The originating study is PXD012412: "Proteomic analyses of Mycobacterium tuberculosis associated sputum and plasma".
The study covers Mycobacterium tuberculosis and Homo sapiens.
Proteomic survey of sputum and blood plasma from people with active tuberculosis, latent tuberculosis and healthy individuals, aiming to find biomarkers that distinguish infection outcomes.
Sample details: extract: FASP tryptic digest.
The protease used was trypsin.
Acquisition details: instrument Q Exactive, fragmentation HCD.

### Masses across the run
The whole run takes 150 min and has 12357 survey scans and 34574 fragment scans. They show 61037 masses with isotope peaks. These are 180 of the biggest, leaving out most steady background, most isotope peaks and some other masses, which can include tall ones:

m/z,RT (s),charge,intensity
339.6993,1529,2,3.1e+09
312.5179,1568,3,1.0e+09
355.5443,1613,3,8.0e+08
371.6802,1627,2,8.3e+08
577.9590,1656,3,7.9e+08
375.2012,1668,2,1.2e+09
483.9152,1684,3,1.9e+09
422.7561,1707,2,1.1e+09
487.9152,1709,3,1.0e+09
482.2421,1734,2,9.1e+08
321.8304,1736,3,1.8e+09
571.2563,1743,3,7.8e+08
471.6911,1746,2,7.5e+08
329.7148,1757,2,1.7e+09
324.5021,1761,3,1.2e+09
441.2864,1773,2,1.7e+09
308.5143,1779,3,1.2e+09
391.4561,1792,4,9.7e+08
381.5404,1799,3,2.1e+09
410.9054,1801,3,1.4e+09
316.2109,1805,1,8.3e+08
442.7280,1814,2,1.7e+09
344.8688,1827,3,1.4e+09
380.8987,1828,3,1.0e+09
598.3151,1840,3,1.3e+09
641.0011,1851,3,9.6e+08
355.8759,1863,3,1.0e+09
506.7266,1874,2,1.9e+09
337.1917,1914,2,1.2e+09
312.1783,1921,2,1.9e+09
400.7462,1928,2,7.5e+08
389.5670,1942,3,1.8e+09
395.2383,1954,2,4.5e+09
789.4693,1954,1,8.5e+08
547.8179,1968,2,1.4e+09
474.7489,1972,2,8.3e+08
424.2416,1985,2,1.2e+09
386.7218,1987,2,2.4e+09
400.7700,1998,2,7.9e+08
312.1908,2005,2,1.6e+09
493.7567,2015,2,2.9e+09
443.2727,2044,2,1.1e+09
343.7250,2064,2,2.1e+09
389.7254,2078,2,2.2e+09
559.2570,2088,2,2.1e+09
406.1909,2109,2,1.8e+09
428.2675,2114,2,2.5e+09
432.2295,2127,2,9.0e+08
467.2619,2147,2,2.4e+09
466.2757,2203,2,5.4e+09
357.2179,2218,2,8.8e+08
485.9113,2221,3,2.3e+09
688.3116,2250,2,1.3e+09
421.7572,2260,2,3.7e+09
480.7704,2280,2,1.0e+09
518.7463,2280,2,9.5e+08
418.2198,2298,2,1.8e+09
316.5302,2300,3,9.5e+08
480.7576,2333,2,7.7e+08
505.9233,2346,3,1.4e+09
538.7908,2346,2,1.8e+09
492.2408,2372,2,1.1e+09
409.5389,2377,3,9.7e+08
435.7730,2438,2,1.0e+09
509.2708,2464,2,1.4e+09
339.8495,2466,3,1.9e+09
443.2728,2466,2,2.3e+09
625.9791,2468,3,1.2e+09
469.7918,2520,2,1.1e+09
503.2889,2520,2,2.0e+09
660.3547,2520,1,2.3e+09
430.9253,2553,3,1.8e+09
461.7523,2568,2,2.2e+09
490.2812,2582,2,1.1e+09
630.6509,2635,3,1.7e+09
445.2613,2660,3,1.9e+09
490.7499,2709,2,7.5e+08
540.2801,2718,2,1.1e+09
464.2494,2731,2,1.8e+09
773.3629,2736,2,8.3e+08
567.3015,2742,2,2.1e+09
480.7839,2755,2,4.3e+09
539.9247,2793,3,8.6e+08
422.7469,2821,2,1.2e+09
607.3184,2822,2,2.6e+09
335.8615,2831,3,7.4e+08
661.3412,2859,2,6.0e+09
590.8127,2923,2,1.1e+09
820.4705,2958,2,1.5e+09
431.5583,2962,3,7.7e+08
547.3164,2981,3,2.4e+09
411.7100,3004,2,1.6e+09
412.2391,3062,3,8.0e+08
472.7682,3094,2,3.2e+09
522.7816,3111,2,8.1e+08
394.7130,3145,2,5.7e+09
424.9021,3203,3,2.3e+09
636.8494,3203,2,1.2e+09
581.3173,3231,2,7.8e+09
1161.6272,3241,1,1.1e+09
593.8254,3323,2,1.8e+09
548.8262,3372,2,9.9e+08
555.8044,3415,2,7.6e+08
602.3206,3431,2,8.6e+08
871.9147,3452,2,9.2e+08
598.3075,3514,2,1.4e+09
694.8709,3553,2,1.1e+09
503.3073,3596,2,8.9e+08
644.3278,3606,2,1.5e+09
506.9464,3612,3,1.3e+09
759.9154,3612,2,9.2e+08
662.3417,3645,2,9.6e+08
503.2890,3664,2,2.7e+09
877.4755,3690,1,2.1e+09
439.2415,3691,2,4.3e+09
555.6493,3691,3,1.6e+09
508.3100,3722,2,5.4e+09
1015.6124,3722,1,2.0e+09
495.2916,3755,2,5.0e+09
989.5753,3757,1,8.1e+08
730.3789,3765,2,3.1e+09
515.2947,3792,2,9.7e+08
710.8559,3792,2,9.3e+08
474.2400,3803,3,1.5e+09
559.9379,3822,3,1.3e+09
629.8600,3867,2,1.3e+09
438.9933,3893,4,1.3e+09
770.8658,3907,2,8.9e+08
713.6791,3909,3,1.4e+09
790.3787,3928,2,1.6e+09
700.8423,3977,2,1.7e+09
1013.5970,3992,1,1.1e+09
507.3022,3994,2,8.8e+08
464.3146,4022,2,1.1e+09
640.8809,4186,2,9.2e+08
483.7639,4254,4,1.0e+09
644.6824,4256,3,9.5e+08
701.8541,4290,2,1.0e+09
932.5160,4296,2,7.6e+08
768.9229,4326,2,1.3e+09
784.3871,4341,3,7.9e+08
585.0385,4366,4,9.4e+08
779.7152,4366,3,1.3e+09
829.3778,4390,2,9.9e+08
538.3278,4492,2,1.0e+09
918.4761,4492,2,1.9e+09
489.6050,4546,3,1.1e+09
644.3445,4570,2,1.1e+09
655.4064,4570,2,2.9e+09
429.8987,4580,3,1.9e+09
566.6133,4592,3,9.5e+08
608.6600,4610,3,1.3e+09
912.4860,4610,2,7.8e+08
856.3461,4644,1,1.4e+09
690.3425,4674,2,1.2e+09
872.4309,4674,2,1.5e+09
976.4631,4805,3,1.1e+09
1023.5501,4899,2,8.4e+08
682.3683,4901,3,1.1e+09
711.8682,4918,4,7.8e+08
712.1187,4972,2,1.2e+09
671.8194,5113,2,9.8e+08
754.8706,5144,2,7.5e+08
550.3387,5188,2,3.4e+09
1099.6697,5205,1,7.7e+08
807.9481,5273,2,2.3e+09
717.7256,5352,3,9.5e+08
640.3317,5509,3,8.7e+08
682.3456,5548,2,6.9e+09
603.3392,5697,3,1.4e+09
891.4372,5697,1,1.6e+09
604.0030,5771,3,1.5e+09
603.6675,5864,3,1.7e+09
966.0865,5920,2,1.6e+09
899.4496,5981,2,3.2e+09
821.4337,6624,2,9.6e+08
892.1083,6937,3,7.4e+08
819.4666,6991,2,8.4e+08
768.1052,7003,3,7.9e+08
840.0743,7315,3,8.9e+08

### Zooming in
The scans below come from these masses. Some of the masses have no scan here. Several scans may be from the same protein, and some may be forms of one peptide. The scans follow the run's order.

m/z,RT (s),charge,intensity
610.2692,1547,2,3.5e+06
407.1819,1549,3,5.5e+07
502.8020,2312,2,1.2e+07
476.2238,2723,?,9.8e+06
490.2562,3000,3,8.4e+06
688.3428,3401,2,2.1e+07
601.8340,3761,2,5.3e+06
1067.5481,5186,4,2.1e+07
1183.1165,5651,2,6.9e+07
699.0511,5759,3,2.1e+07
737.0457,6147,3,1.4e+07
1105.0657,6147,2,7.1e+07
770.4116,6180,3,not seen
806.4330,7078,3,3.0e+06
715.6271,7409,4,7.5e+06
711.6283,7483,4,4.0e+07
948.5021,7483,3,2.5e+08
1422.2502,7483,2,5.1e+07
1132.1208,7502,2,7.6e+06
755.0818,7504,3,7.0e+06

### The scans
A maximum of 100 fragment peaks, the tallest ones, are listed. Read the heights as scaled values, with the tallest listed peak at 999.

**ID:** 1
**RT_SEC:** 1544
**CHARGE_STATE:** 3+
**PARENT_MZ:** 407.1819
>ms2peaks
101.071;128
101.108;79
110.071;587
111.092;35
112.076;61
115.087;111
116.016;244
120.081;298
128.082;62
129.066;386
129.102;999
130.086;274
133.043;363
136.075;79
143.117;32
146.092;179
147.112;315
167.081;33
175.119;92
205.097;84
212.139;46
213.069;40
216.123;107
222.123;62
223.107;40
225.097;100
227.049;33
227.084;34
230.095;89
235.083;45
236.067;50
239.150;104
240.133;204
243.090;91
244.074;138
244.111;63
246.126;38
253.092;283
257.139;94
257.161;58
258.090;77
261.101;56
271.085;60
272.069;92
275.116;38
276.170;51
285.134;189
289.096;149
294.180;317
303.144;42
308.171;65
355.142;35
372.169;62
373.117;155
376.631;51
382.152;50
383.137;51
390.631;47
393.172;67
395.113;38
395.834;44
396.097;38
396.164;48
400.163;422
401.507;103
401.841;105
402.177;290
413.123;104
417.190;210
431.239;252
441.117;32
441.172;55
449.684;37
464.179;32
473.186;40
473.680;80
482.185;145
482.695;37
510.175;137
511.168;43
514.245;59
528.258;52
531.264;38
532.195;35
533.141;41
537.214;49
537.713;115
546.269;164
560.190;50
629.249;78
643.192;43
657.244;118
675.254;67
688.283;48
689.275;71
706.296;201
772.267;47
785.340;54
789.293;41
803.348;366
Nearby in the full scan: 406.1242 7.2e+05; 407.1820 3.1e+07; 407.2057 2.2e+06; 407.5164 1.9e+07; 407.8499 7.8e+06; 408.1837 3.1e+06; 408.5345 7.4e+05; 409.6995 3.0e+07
Peptide candidates:
1) KQC[+57.0215]PC[+57.0215]DHFK (0.99)
Protein: C-X-C motif chemokine 17 (CXCL17, Q6UXB2)
Peak assignments: Q immonium (101.071); a1 (101.108); H immonium (110.071); b2-H2O++ (120.081); y1-H2O (129.102); y1-NH3 (130.086); C(cam) immonium (133.043); y1 (147.112); y3++ (216.123); int. DH-CO (225.097); int. C[+57.0215]P-CO (230.095); b2-H2O (239.150); b2-NH3 (240.133); int. DH (253.092); int. HF-CO (257.139); b2 (257.161); int. C[+57.0215]P (258.090); int. QC[+57.0215]-CO (261.101); y2-H2O (276.170); int. HF (285.134); int. QC[+57.0215] (289.096); y2 (294.180); int. PC[+57.0215]D (373.117); y6-H2O++ (393.172); b3-NH3 (400.163); prec-NH3+++ (401.507); prec-NH3+++ isotope (401.841); y6++ (402.177); int. C[+57.0215]DH (413.123); b3 (417.190); y3 (431.239); y7-H2O++ (473.186); y7-NH3++ (473.680); int. PC[+57.0215]DH (510.175); b4 (514.245); y4-H2O (528.258); b8++ (537.214); y8-NH3++ (537.713); y4 (546.269); int. C[+57.0215]DHF (560.190); b5-NH3 (657.244); y5-H2O (688.283); y5-NH3 (689.275); y5 (706.296); b6-NH3 (772.267); y6-H2O (785.340); b6 (789.293); y6 (803.348)

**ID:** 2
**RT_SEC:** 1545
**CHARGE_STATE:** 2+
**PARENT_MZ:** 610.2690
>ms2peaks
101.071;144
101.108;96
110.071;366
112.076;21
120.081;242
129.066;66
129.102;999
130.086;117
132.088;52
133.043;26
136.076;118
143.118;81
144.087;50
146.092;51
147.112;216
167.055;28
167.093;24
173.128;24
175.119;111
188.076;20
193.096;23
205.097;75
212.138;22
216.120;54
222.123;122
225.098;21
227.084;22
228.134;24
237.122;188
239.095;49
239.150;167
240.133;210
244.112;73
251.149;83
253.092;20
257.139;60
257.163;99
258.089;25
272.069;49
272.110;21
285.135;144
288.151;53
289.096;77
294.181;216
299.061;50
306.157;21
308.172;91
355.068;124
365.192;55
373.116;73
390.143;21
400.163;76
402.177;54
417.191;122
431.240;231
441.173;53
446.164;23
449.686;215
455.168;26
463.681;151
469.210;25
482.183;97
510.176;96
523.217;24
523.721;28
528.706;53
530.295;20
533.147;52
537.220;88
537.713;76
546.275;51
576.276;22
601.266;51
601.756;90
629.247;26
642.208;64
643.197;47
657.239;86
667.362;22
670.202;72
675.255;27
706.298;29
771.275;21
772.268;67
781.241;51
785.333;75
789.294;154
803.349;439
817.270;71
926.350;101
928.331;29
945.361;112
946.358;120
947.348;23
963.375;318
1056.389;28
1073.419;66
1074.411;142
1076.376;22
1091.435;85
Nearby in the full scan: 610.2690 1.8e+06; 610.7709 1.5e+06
The same neutral mass as scan 1, in a different charge state and at about the same time. Recurring here: that scan's b8++, y1, y2, y3, y4, y5, y6 and y6++.
Peptide candidates:
1) KQC[+57.0215]PC[+57.0215]DHFK (0.99)
Protein: C-X-C motif chemokine 17 (CXCL17, Q6UXB2)
Peak assignments: Q immonium (101.071); a1 (101.108); H immonium (110.071); F immonium (120.081); y1-H2O (129.102); y1-NH3 (130.086); C(cam) immonium (133.043); y1 (147.112); int. DH-CO (225.098); b2-H2O (239.150); b2-NH3 (240.133); int. DH (253.092); int. HF-CO (257.139); b2 (257.163); int. C[+57.0215]P (258.089); int. HF (285.135); int. QC[+57.0215] (289.096); y2 (294.181); int. PC[+57.0215]D (373.116); b3-NH3 (400.163); y6++ (402.177); b3 (417.191); y3 (431.240); b7-NH3++ (455.168); b7++ (463.681); int. PC[+57.0215]DH (510.176); b8-NH3++ (528.706); int. C[+57.0215]PC[+57.0215]D (533.147); b8++ (537.220); y8-NH3++ (537.713); y4 (546.275); prec-H2O++ (601.266); prec-NH3++ (601.756); b5-NH3 (657.239); y5 (706.298); b6-NH3 (772.268); y6-H2O (785.333); b6 (789.294); y6 (803.349); b7 (926.350); y7-H2O (945.361); y7-NH3 (946.358); y7 (963.375); b8-NH3 (1056.389); b8 (1073.419); y8-NH3 (1074.411); y8 (1091.435)

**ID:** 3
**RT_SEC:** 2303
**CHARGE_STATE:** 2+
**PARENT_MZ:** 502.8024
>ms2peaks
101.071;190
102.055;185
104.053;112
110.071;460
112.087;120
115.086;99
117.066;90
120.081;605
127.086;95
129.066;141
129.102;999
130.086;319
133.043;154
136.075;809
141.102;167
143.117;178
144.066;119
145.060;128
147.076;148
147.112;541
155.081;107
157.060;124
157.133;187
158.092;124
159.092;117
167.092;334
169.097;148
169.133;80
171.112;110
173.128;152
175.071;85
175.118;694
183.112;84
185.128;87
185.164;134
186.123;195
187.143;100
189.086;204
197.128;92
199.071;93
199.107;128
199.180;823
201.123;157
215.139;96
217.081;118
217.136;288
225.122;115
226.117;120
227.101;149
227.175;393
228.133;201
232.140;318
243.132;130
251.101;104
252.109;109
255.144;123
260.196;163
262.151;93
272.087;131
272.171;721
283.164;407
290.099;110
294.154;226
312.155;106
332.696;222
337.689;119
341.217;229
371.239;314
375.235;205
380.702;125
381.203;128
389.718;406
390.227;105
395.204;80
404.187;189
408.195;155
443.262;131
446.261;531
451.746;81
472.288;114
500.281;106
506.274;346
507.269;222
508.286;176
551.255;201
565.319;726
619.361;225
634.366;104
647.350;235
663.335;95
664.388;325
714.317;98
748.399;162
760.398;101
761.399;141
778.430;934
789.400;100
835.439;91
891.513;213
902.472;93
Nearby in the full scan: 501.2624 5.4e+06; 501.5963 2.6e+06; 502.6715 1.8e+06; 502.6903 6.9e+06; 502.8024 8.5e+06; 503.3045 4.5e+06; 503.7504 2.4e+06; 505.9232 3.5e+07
Peptide candidates:
1) ILNVH[+57.0215]VPR (0.90)
Protein: BPI fold-containing family B member 2 (BPIFB2, Q8N4F0)
Peak assignments: H immonium (110.071); R-NH3 immonium (112.087); y1-NH3 (158.092); y1 (175.118); a2 (199.180); b2 (227.175); y2-NH3 (255.144); y2 (272.171); y4++ (283.164); y5++ (332.696); b3 (341.217); y3 (371.239); y6-NH3++ (381.203); y6++ (389.718); int. NVH[+57.0215] (408.195); y7++ (446.261); int. NVH[+57.0215]V (507.269); y4 (565.319); b5 (634.366); y5 (664.388); y6-NH3 (761.399); y6 (778.430); y7 (891.513)

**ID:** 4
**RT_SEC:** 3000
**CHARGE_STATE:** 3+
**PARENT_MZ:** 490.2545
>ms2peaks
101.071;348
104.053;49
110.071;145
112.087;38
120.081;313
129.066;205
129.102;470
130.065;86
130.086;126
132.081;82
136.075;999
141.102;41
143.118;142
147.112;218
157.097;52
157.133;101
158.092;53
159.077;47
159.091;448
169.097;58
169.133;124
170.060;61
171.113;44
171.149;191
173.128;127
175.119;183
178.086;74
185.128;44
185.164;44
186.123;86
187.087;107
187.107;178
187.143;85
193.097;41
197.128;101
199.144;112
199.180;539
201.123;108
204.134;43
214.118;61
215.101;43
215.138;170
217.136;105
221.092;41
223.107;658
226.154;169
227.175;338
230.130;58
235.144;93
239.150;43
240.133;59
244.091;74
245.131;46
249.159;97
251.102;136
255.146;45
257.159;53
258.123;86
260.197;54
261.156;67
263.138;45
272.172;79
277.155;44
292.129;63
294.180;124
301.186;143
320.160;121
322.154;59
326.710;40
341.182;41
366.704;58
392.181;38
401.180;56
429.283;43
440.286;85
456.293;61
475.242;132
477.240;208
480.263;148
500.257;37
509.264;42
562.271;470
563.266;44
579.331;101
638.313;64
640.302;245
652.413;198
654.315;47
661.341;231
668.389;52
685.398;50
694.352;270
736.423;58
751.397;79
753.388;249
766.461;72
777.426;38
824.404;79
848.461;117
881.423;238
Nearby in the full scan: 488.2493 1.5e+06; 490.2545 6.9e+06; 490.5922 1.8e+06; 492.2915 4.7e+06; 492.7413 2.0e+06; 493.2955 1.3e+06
Peptide candidates:
1) SYLAWYQQKPGK (0.85)
Protein: Immunoglobulin kappa variable 1D-8 (IGKV1D-8, A0A087WSZ0) (or a close relative)
Peak assignments: Q immonium (101.071); y1-H2O (129.102); y1-NH3 (130.086); Y immonium (136.075); y1 (147.112); W immonium (159.091); y2-H2O (186.123); y2-NH3 (187.107); y2 (204.134); a2 (223.107); b2 (251.102); y3 (301.186); y4 (429.283); y8-NH3++ (509.264); y6 (685.398); y7 (848.461)

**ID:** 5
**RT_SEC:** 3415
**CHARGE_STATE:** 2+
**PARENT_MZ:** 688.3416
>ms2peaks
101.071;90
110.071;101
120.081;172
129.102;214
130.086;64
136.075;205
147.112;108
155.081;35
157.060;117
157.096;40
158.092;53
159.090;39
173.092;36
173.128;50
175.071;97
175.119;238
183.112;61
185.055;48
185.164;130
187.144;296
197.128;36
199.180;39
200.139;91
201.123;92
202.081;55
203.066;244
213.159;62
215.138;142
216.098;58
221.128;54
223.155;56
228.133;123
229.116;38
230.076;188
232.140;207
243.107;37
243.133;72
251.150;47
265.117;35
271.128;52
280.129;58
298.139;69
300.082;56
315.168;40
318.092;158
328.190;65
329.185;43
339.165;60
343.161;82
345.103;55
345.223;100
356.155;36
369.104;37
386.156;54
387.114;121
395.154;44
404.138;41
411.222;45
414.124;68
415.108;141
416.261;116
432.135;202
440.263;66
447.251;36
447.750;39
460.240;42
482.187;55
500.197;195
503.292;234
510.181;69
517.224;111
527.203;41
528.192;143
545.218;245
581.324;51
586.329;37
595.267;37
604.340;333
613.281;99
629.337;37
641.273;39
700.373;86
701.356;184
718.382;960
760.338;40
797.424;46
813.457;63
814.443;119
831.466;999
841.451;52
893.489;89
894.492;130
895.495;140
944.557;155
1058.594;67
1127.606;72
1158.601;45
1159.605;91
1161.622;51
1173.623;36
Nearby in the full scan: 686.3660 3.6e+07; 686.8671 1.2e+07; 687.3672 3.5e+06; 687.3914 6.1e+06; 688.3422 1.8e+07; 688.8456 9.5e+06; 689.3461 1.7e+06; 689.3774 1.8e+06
Peptide candidates:
1) SDDNLLNTSALGR (0.99)
Protein: BPI fold-containing family B member 2 (BPIFB2, Q8N4F0)
Peak assignments: y1-NH3 (158.092); a2 (175.071); y1 (175.119); b2-H2O (185.055); int. NL-CO (200.139); int. DN-CO (202.081); b2 (203.066); int. NT (216.098); int. NL (228.133); int. DN (230.076); y2 (232.140); b3-H2O (300.082); b3 (318.092); int. DNL (343.161); int. DDN (345.103); y3 (345.223); a4 (404.138); b4-H2O (414.124); b4-NH3 (415.108); y4 (416.261); b4 (432.135); y5 (503.292); a5 (517.224); b5-H2O (527.203); b5-NH3 (528.192); b5 (545.218); y6-H2O (586.329); y6 (604.340); b6-NH3 (641.273); y7-H2O (700.373); y7-NH3 (701.356); y7 (718.382); y8-H2O (813.457); y8-NH3 (814.443); y8 (831.466); y9 (944.557); y10 (1058.594); y11 (1173.623)

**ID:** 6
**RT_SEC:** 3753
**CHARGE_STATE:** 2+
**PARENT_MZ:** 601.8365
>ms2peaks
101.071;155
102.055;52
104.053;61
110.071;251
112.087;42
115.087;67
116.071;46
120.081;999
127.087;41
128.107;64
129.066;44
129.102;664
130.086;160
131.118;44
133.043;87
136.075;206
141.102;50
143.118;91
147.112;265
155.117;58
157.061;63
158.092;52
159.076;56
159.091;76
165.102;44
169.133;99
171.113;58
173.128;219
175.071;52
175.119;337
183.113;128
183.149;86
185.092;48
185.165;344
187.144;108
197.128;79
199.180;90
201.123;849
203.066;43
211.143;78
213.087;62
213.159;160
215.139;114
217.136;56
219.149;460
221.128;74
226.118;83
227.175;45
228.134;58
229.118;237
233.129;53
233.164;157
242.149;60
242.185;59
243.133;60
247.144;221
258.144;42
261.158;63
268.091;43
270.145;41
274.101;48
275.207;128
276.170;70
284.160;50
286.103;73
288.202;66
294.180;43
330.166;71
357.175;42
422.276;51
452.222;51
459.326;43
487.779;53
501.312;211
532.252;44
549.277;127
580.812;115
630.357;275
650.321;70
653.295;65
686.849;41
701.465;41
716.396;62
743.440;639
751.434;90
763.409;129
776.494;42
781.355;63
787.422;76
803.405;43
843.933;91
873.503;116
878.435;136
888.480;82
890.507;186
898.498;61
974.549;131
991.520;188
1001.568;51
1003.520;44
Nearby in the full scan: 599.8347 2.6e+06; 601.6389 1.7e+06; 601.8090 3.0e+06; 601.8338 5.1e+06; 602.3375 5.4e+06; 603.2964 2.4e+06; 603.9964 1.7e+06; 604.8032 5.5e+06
Peptide candidates:
1) DLTGDLEALKK (0.75)
Protein: Rho GDP-dissociation inhibitor 2 (ARHGDIB, P52566), if the peptide is right
Peak assignments: E immonium (102.055); y1-H2O (129.102); y1-NH3 (130.086); y1 (147.112); a2 (201.123); b2 (229.118); y2 (275.207); b3 (330.166); y4 (459.326); y9++ (487.779); y8 (873.503); y9 (974.549)

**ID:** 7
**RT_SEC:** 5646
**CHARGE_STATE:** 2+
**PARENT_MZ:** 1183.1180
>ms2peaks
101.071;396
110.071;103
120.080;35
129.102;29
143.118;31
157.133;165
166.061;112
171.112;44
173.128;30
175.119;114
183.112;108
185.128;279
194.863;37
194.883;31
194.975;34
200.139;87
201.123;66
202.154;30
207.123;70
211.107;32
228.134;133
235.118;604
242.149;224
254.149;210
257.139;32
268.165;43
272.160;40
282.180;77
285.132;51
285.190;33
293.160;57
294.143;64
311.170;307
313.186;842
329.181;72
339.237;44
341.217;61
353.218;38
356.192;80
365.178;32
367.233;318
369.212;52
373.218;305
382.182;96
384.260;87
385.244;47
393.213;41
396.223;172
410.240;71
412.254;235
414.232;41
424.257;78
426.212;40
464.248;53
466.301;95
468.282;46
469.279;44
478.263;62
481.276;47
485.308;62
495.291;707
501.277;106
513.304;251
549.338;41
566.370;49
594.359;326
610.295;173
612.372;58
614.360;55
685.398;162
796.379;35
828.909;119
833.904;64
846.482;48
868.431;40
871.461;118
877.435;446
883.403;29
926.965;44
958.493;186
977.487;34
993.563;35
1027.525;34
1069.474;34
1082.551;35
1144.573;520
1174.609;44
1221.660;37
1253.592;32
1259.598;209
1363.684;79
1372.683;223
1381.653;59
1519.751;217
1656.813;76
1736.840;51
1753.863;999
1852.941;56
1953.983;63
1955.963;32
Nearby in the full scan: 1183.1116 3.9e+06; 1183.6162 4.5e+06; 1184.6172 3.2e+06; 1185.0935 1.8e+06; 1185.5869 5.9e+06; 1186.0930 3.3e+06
Peptide candidates:
1) ALQVTVPHFLDWSGEALQPTR (0.99)
Protein: BPI fold-containing family B member 2 (BPIFB2, Q8N4F0)
Peak assignments: Q immonium (101.071); H immonium (110.071); F immonium (120.080); a2 (157.133); int. VT-CO (173.128); y1 (175.119); int. VT-H2O (183.112); b2 (185.128); int. QV-CO (200.139); int. VT (201.123); int. PH-CO (207.123); int. QV (228.134); int. PH (235.118); int. LQ (242.149); int. HF-CO (257.139); int. HF (285.132); a3 (285.190); int. QVT-H2O (311.170); b3 (313.186); int. QVT (329.181); int. LQV (341.217); y3-NH3 (356.192); y3 (373.218); a4 (384.260); int. ALQP (410.240); b4 (412.254); a5 (485.308); b5-H2O (495.291); y4 (501.277); b5 (513.304); b6-H2O (594.359); int. PHFLD (610.295); b6 (612.372); y5 (614.360); y6 (685.398); int. PHFLDW (796.379); y14++ (828.909); b8 (846.482); y15-H2O++ (868.431); y8 (871.461); y15++ (877.435); y16++ (926.965); y9 (958.493); y17++ (977.487); y19-NH3++ (1082.551); y10 (1144.573); prec-NH3++ (1174.609); b11 (1221.660); y11 (1259.598); y12 (1372.683); y13 (1519.751); y14 (1656.813); y15-NH3 (1736.840); y15 (1753.863); y16 (1852.941); y17 (1953.983)

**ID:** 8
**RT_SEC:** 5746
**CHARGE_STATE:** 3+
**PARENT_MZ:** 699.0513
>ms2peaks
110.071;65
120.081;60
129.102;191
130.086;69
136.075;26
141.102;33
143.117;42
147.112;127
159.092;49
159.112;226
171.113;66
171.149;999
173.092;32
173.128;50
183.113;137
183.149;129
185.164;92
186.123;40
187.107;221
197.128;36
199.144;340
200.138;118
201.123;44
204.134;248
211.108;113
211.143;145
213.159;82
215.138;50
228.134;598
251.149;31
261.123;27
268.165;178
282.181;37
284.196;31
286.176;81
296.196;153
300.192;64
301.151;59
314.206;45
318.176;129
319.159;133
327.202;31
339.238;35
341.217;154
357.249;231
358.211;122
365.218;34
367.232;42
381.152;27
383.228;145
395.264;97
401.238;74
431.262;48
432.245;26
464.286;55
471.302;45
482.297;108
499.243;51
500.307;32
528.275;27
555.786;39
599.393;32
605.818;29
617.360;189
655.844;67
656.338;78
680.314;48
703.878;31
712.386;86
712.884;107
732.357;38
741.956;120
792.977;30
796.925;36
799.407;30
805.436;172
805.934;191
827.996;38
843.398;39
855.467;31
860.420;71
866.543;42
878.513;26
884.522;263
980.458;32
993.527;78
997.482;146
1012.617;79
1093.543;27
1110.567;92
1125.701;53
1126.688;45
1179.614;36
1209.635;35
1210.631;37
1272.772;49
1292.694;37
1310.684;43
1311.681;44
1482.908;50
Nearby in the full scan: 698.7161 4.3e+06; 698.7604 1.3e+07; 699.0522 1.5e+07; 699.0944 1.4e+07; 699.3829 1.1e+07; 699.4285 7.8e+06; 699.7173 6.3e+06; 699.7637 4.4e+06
Peptide candidates:
1) GVVLDSVKSQMVRSHLPGGK with an M+1 precursor (0.55)
Protein: Rab15 effector protein (REP15, Q6BDI9), if the peptide is right
Peak assignments: H immonium (110.071); a2 (129.102); y1-NH3 (130.086); y1 (147.112); y2-H2O (186.123); y2-NH3 (187.107); y2 (204.134); y4 (358.211); y5 (471.302); y13-H2O++ (703.878); y13++ (712.884); y15-H2O++ (796.925); y15++ (805.934); y11 (1209.635); y11 isotope (1210.631)

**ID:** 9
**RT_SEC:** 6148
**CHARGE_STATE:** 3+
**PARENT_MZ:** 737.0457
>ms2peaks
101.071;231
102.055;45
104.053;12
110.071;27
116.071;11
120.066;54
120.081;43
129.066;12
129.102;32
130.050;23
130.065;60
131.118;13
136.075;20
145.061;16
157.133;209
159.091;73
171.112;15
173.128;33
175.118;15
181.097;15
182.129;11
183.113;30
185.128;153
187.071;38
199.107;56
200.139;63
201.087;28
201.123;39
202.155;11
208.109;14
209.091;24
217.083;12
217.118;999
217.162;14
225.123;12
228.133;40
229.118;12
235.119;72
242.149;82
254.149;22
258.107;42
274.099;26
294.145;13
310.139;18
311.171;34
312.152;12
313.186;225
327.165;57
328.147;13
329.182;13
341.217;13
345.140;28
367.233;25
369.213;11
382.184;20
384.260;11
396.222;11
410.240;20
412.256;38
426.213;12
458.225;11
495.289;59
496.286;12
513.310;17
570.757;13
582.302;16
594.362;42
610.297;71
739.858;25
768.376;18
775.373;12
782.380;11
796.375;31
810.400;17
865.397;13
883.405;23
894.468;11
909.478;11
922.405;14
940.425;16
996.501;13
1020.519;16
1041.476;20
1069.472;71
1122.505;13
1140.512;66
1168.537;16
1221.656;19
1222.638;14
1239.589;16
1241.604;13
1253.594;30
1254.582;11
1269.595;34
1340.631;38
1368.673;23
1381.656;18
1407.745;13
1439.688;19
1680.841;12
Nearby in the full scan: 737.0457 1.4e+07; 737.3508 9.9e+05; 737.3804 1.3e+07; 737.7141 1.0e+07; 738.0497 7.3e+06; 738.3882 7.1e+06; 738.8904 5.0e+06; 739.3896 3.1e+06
Compared with scan 7, this peptide measures about 156.11 Da lighter. Recurring here: scan 7's b2, b3, b4, b5 and b11. Moved by the same mass: scan 7's y3 to 217.118 (y2 here).
Peptide candidates:
1) ALQVTVPHFLDWSGEALQPT (0.90)
Protein: BPI fold-containing family B member 2 (BPIFB2, Q8N4F0)
Peak assignments: Q immonium (101.071); y1-H2O (102.055); H immonium (110.071); y1 (120.066); F immonium (120.081); int. SG (145.061); a2 (157.133); W immonium (159.091); int. VT-CO (173.128); int. VT-H2O (183.113); b2 (185.128); int. GE (187.071); y2-H2O (199.107); int. QV-CO (200.139); int. EA (201.087); int. VT (201.123); y2 (217.118); int. QV (228.133); int. LD (229.118); int. PH (235.119); int. LQ (242.149); int. GEA (258.107); int. QVT-H2O (311.171); b3 (313.186); y3-H2O (327.165); y3-NH3 (328.147); int. QVT (329.182); int. LQV (341.217); int. SGEA (345.140); a4 (384.260); int. ALQP (410.240); b4 (412.256); b5-H2O (495.289); b5 (513.310); b6-H2O (594.362); int. PHFLD (610.297); int. PHFLDW (796.375); b11 (1221.656); b12 (1407.745); b15 (1680.841)

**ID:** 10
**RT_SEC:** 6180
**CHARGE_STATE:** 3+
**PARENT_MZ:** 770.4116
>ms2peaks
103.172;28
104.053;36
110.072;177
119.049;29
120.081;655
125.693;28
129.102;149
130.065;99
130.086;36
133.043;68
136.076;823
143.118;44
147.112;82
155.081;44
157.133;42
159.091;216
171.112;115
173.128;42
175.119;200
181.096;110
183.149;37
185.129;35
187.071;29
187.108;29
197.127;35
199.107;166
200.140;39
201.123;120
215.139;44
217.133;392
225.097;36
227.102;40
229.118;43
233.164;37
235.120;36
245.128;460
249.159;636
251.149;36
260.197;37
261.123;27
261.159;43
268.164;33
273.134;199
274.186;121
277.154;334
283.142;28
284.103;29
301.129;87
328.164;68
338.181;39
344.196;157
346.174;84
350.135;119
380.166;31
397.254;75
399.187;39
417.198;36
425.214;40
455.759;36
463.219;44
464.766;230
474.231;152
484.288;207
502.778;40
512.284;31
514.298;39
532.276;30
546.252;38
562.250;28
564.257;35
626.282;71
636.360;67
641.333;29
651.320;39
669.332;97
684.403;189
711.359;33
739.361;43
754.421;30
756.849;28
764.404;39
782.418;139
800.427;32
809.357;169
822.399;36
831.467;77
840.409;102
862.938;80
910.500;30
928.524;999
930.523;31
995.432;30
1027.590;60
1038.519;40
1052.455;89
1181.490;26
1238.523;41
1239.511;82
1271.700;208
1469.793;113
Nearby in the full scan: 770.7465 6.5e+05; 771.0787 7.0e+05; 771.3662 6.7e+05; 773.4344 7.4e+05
Peptide candidates:
1) YLFSDITPTPFVPFTVSHLK (0.99)
Protein: Phosphopentomutase (PGM2, Q96G03)
Peak assignments: H immonium (110.072); F immonium (120.081); y1-H2O (129.102); y1-NH3 (130.086); Y immonium (136.076); y1 (147.112); int. TP-CO (171.112); int. TV-CO (173.128); int. TP-H2O (181.096); int. VS (187.108); int. VP (197.127); int. TP (199.107); int. TV (201.123); int. IT (215.139); int. PF-CO (217.133); int. SH (225.097); int. DI (229.118); int. LF-CO (233.164); int. PF (245.128); a2 (249.159); int. HL (251.149); y2 (260.197); int. LF (261.159); b2 (277.154); int. TPF-H2O (328.164); int. SHL (338.181); int. PFV (344.196); int. TPF (346.174); int. FSD (350.135); y3 (397.254); int. SDIT (417.198); int. TVSH (425.214); y8-H2O++ (455.759); int. LFSD (463.219); y8++ (464.766); y4 (484.288); y9++ (514.298); int. PFTVS (532.276); b5 (626.282); y11++ (636.360); int. PFTVSH (669.332); y6 (684.403); b6 (739.361); prec-H2O+++ (764.404); b7-H2O (822.399); y7 (831.467); b7 (840.409); y8-H2O (910.500); y8 (928.524); y9 (1027.590); b9 (1038.519); y11 (1271.700); y13 (1469.793)

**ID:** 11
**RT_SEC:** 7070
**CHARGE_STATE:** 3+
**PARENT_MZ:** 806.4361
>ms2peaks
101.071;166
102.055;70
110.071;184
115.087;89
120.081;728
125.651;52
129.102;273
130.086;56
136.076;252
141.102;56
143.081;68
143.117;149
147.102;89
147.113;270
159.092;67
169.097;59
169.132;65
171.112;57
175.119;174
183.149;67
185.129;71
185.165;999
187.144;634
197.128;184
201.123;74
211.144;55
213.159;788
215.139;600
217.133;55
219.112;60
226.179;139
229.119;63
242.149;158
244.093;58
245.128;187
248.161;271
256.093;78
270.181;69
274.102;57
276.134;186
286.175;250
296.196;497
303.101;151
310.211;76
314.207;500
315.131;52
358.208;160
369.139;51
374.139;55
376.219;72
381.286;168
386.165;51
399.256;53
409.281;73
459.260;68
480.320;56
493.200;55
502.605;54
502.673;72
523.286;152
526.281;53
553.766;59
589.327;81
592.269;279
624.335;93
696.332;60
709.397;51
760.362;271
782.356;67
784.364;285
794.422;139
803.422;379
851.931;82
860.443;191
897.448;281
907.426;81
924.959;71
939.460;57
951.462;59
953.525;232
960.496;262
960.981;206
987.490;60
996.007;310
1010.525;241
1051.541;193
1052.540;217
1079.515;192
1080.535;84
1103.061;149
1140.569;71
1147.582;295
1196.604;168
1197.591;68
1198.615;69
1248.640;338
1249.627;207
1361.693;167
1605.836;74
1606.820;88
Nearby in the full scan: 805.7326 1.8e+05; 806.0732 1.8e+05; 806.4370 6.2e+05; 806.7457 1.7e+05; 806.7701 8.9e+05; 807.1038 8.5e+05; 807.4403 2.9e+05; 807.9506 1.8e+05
Peptide candidates:
1) VLTLAAENPFLTHLIC[+57.0215]TFQTK (0.99)
Protein: Protein kinase C delta type (PRKCD, Q05655)
Peak assignments: Q immonium (101.071); E immonium (102.055); H immonium (110.071); int. AA-CO (115.087); F immonium (120.081); y1-H2O (129.102); y1-NH3 (130.086); int. AA (143.081); y1 (147.113); int. LA (185.129); a2 (185.165); int. LT-CO (187.144); int. LT-H2O (197.128); b2 (213.159); int. LT (215.139); int. PF-CO (217.133); int. EN (244.093); int. PF (245.128); y2 (248.161); int. FQ (276.134); int. TLA (286.175); b3-H2O (296.196); b3 (314.207); int. AEN (315.131); y3-H2O (358.208); y3 (376.219); int. AAEN (386.165); int. LTLA (399.256); b4-H2O (409.281); int. PFLT (459.260); b5-H2O (480.320); y4 (523.286); y5 (624.335); int. PFLTHL (709.397); y6 (784.364); y13-H2O++ (794.422); y13++ (803.422); y14-NH3++ (851.931); y14++ (860.443); y7 (897.448); y15++ (924.959); y16++ (960.496); y17-NH3++ (987.490); y17++ (996.007); y8 (1010.525); y18++ (1052.540); y19++ (1103.061); y9 (1147.582); y10 (1248.640); y13 (1605.836)

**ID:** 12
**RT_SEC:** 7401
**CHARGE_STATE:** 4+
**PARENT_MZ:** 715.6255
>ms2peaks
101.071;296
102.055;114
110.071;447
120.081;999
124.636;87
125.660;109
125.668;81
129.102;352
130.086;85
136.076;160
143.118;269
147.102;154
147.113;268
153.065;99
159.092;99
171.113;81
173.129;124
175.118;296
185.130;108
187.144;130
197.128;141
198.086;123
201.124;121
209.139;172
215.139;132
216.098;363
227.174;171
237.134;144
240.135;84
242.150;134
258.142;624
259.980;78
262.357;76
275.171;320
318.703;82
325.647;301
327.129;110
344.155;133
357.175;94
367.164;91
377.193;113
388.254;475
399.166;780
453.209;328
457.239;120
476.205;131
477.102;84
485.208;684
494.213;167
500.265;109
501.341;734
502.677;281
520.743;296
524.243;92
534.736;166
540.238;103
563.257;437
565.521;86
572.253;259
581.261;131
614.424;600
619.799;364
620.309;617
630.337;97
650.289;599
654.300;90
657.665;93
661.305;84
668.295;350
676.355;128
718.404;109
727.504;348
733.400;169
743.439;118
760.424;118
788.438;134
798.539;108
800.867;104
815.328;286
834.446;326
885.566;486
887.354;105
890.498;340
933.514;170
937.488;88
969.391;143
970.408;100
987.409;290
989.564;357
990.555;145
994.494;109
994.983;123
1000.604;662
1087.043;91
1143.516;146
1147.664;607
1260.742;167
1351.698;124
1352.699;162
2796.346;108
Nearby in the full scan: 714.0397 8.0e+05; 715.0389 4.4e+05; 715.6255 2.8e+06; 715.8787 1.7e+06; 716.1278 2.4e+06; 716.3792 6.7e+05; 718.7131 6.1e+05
Peptide candidates:
1) HVGTEGSM[+15.9949]ATVGLSQQLFDSALLLLQK (0.99)
Protein: BPI fold-containing family B member 2 (BPIFB2, Q8N4F0)
Peak assignments: Q immonium (101.071); E immonium (102.055); H immonium (110.071); F immonium (120.081); y1-H2O (129.102); y1-NH3 (130.086); int. GL-CO (143.118); y1 (147.113); int. GL (171.113); int. TV-CO (173.129); int. SQ-H2O (198.086); int. TV (201.124); a2 (209.139); int. SQ (216.098); int. LL (227.174); b2 (237.134); int. QL (242.150); y2-NH3 (258.142); y2 (275.171); b7-H2O++ (325.647); int. SQQ (344.155); b4-H2O (377.193); y3 (388.254); b8-H2O++ (399.166); int. LSQQ (457.239); b10-H2O++ (485.208); b10++ (494.213); y4 (501.341); b5 (524.243); b11-H2O++ (534.736); b6-H2O (563.257); b12++ (572.253); b6 (581.261); y5 (614.424); b13-H2O++ (619.799); b7-H2O (650.289); b7 (668.295); y6 (727.504); y7 (798.539); b8 (815.328); y8 (885.566); b10-H2O (969.391); b10 (987.409); y9 (1000.604); b12 (1143.516); y10 (1147.664); y11 (1260.742); y26-H2O++ (1352.699)

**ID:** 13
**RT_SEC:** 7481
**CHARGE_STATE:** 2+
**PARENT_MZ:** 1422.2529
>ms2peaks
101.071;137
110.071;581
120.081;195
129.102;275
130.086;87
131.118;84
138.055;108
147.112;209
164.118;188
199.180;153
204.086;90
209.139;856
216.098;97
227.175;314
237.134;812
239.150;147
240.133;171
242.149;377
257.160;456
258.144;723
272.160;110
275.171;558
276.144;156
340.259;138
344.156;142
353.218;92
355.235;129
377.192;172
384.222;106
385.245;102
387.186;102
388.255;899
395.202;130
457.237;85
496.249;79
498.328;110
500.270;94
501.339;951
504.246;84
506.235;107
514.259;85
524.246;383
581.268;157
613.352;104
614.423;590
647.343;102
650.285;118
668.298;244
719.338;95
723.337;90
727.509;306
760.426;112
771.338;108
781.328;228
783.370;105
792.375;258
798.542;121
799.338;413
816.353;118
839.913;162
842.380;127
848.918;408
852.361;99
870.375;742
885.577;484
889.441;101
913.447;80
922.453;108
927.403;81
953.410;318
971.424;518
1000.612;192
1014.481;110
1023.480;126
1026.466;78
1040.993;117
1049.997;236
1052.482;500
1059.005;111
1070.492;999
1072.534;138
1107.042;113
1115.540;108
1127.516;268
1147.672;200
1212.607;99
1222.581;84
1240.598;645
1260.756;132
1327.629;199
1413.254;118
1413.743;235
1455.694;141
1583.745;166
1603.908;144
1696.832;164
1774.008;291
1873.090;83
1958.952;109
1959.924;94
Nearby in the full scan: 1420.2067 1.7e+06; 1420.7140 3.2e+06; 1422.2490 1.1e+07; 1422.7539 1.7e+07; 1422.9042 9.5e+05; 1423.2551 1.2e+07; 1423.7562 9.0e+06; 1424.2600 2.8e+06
Relative to scan 12, the neutral mass is about 15.98 Da lighter. Recurring here: scan 12's y4, y5, y6, y7, y8, y9, y10 and y11. Moved by the same mass: that scan's b8 to 799.338, b10 to 971.424, b12 to 1127.516.
Peptide candidates:
1) HVGTEGSMATVGLSQQLFDSALLLLQK (0.99)
Protein: BPI fold-containing family B member 2 (BPIFB2, Q8N4F0)
Peak assignments: Q immonium (101.071); H immonium (110.071); F immonium (120.081); y1-H2O (129.102); y1-NH3 (130.086); y1 (147.112); int. LL-CO (199.180); a2 (209.139); int. SQ (216.098); int. LL (227.175); b2 (237.134); int. QL (242.149); y2-H2O (257.160); y2-NH3 (258.144); int. ATV (272.160); y2 (275.171); b3-H2O (276.144); int. LLL (340.259); int. SQQ (344.156); int. LLQ (355.235); b4-H2O (377.192); int. SALL (385.245); int. VGTE (387.186); y3 (388.255); b4 (395.202); int. LSQQ (457.237); a5 (496.249); y4 (501.339); int. QLFD (504.246); b5-H2O (506.235); b5 (524.246); b6 (581.268); y5 (614.423); b7-H2O (650.285); b7 (668.298); b15-H2O++ (719.338); y6 (727.509); b8-H2O (781.328); b16-H2O++ (783.370); b16++ (792.375); y7 (798.542); b8 (799.338); b17-H2O++ (839.913); a9 (842.380); b17++ (848.918); b9-H2O (852.361); b9 (870.375); y8 (885.577); b18-H2O++ (913.447); b18++ (922.453); b10-H2O (953.410); b10 (971.424); y9 (1000.612); b20-H2O++ (1014.481); b20++ (1023.480); b21-H2O++ (1049.997); b11-H2O (1052.482); b21++ (1059.005); b11 (1070.492); b22++ (1115.540); b12 (1127.516); y10 (1147.672); a13 (1212.607); b13-H2O (1222.581); b13 (1240.598); y11 (1260.756); b14 (1327.629); prec-H2O++ (1413.254); prec-NH3++ (1413.743); b15 (1455.694); b16 (1583.745); y14 (1603.908); b17 (1696.832); y16 (1774.008); y17 (1873.090)

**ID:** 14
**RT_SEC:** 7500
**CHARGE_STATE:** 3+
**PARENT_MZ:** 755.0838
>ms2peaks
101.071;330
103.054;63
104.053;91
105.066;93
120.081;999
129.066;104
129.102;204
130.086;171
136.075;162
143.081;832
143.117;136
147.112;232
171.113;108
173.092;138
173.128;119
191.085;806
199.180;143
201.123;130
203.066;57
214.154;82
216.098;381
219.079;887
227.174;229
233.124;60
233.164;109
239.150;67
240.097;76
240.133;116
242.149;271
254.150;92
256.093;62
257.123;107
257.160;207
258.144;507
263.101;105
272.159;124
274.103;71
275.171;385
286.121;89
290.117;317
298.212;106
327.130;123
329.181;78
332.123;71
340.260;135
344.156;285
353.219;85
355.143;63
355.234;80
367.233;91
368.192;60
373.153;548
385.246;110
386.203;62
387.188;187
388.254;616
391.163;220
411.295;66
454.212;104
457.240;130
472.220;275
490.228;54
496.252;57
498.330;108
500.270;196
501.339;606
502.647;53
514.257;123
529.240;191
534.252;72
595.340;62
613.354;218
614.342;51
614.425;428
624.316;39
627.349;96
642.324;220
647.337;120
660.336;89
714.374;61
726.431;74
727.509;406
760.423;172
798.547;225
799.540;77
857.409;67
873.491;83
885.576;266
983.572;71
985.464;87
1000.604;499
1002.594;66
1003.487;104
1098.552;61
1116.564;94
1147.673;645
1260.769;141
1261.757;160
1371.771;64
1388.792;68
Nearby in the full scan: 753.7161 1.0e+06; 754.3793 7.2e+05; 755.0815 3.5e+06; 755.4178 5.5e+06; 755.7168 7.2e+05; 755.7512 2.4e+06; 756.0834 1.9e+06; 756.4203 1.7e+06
Against scan 13, this peptide measures about 580.26 Da lighter. Recurring here: that scan's y4, y5, y6, y7, y8, y9, y10 and y11. Moved by the same mass: that scan's b8 to 219.079 (b2 here), b9 to 290.117 (b3 here), b10 to 391.163 (b4 here), b11 to 490.228 (b5 here), b13 to 660.336 (b7 here).
Peptide candidates:
1) SMATVGLSQQLFDSALLLLQK (0.99)
Protein: BPI fold-containing family B member 2 (BPIFB2, Q8N4F0)
Peak assignments: Q immonium (101.071); M immonium (104.053); F immonium (120.081); y1-H2O (129.102); y1-NH3 (130.086); int. GL-CO (143.117); y1 (147.112); int. GL (171.113); int. AT (173.092); int. TV-CO (173.128); a2 (191.085); int. LL-CO (199.180); int. TV (201.123); int. DS (203.066); int. QL-CO (214.154); int. SQ (216.098); b2 (219.079); int. LL (227.174); int. QL (242.149); int. ATV-H2O (254.150); int. DSA-H2O (256.093); int. QQ (257.123); y2-H2O (257.160); y2-NH3 (258.144); int. FD (263.101); int. ATV (272.159); int. DSA (274.103); y2 (275.171); b3 (290.117); int. ALL (298.212); int. LSQ (329.181); int. LLL (340.260); int. SQQ (344.156); int. LLQ (355.234); b4-H2O (373.153); int. SALL (385.246); int. GLSQ (386.203); int. DSAL (387.188); y3 (388.254); b4 (391.163); int. ALLL (411.295); int. LSQQ (457.240); b5-H2O (472.220); b5 (490.228); y4 (501.339); b6-H2O (529.240); y5 (614.425); b7-H2O (642.324); b7 (660.336); y6 (727.509); y7 (798.547); b9-H2O (857.409); y8 (885.576); y9-NH3 (983.572); b10-H2O (985.464); y9 (1000.604); b10 (1003.487); b11-H2O (1098.552); b11 (1116.564); y10 (1147.673); y11 (1260.769); y12-NH3 (1371.771)

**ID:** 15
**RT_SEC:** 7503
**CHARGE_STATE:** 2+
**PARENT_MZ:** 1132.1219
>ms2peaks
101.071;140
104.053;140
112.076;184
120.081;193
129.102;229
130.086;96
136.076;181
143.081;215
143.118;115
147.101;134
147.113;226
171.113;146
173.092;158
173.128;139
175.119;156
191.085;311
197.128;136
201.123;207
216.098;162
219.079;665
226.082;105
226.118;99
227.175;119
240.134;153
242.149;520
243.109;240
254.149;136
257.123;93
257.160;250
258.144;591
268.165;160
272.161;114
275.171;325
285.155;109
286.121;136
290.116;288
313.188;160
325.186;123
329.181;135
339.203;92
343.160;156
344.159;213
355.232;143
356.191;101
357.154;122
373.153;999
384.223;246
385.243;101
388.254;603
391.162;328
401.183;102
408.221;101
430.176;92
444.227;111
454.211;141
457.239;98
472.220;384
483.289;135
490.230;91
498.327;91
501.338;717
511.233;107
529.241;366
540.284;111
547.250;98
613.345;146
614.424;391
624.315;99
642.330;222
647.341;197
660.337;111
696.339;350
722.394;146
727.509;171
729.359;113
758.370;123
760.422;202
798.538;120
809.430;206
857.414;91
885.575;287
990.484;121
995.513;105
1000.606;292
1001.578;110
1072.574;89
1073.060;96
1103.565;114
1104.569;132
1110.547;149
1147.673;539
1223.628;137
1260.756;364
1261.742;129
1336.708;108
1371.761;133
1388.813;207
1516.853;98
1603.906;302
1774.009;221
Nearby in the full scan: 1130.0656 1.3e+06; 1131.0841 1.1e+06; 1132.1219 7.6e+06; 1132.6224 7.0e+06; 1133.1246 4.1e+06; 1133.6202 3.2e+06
The same neutral mass as scan 14, in a different charge state and at about the same time. The peaks in common include scan 14's y4, y5, y6, y7, y8, y9, y10 and y11.
Peptide candidates:
1) SMATVGLSQQLFDSALLLLQK (0.99)
Protein: BPI fold-containing family B member 2 (BPIFB2, Q8N4F0)
Peak assignments: Q immonium (101.071); M immonium (104.053); F immonium (120.081); y1-H2O (129.102); y1-NH3 (130.086); int. GL-CO (143.118); y1 (147.113); int. GL (171.113); int. AT (173.092); int. TV-CO (173.128); a2 (191.085); int. TV (201.123); int. SQ (216.098); b2 (219.079); int. LL (227.175); int. QL (242.149); int. ATV-H2O (254.149); int. QQ (257.123); y2-H2O (257.160); y2-NH3 (258.144); int. ATV (272.161); y2 (275.171); b3 (290.116); int. LSQ (329.181); int. SQQ (344.159); int. LLQ (355.232); b4-H2O (373.153); int. SALL (385.243); y3 (388.254); b4 (391.162); int. LSQQ (457.239); b5-H2O (472.220); b5 (490.230); y4 (501.338); b6-H2O (529.241); b6 (547.250); y5 (614.424); b7-H2O (642.330); b7 (660.337); y6 (727.509); b8-H2O (729.359); y7 (798.538); b9-H2O (857.414); y8 (885.575); y9 (1000.606); y10 (1147.673); y11 (1260.756); y12 (1388.813); y13 (1516.853); y14 (1603.906); y16 (1774.009)

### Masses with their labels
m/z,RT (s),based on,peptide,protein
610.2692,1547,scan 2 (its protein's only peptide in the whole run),KQC[+57.0215]PC[+57.0215]DHFK,CXCL17 (rests on one peptide)
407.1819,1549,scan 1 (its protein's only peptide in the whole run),KQC[+57.0215]PC[+57.0215]DHFK,CXCL17 (rests on one peptide)
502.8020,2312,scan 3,ILNVH[+57.0215]VPR,BPIFB2
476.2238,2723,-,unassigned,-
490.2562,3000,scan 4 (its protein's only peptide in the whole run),SYLAWYQQKPGK,IGKV1D-8 (or a close relative) (rests on one peptide)
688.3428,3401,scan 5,SDDNLLNTSALGR,BPIFB2
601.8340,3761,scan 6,DLTGDLEALKK (uncertain),"ARHGDIB, if the peptide is right"
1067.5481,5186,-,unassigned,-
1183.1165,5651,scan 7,ALQVTVPHFLDWSGEALQPTR,BPIFB2
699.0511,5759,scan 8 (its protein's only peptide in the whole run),GVVLDSVKSQMVRSHLPGGK with an M+1 precursor (uncertain),"REP15, if the peptide is right (rests on one peptide)"
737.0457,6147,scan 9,ALQVTVPHFLDWSGEALQPT,BPIFB2
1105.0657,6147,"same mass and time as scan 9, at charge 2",ALQVTVPHFLDWSGEALQPT,BPIFB2
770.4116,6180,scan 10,YLFSDITPTPFVPFTVSHLK,PGM2
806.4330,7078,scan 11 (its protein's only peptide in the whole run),VLTLAAENPFLTHLIC[+57.0215]TFQTK,PRKCD (rests on one peptide)
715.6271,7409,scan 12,HVGTEGSM[+15.9949]ATVGLSQQLFDSALLLLQK,BPIFB2
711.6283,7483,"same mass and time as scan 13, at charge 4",HVGTEGSMATVGLSQQLFDSALLLLQK,BPIFB2
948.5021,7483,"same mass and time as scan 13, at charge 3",HVGTEGSMATVGLSQQLFDSALLLLQK,BPIFB2
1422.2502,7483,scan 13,HVGTEGSMATVGLSQQLFDSALLLLQK,BPIFB2
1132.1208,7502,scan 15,SMATVGLSQQLFDSALLLLQK,BPIFB2
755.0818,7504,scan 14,SMATVGLSQQLFDSALLLLQK,BPIFB2

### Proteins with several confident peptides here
- Scans 3, 5, 7, 9, 12, 13, 14 and 15: 6 peptides of BPI fold-containing family B member 2 (BPIFB2, Q8N4F0). These scans cover residues 48-68, 71-78, 247-273 and 287-299 of its 458 residues.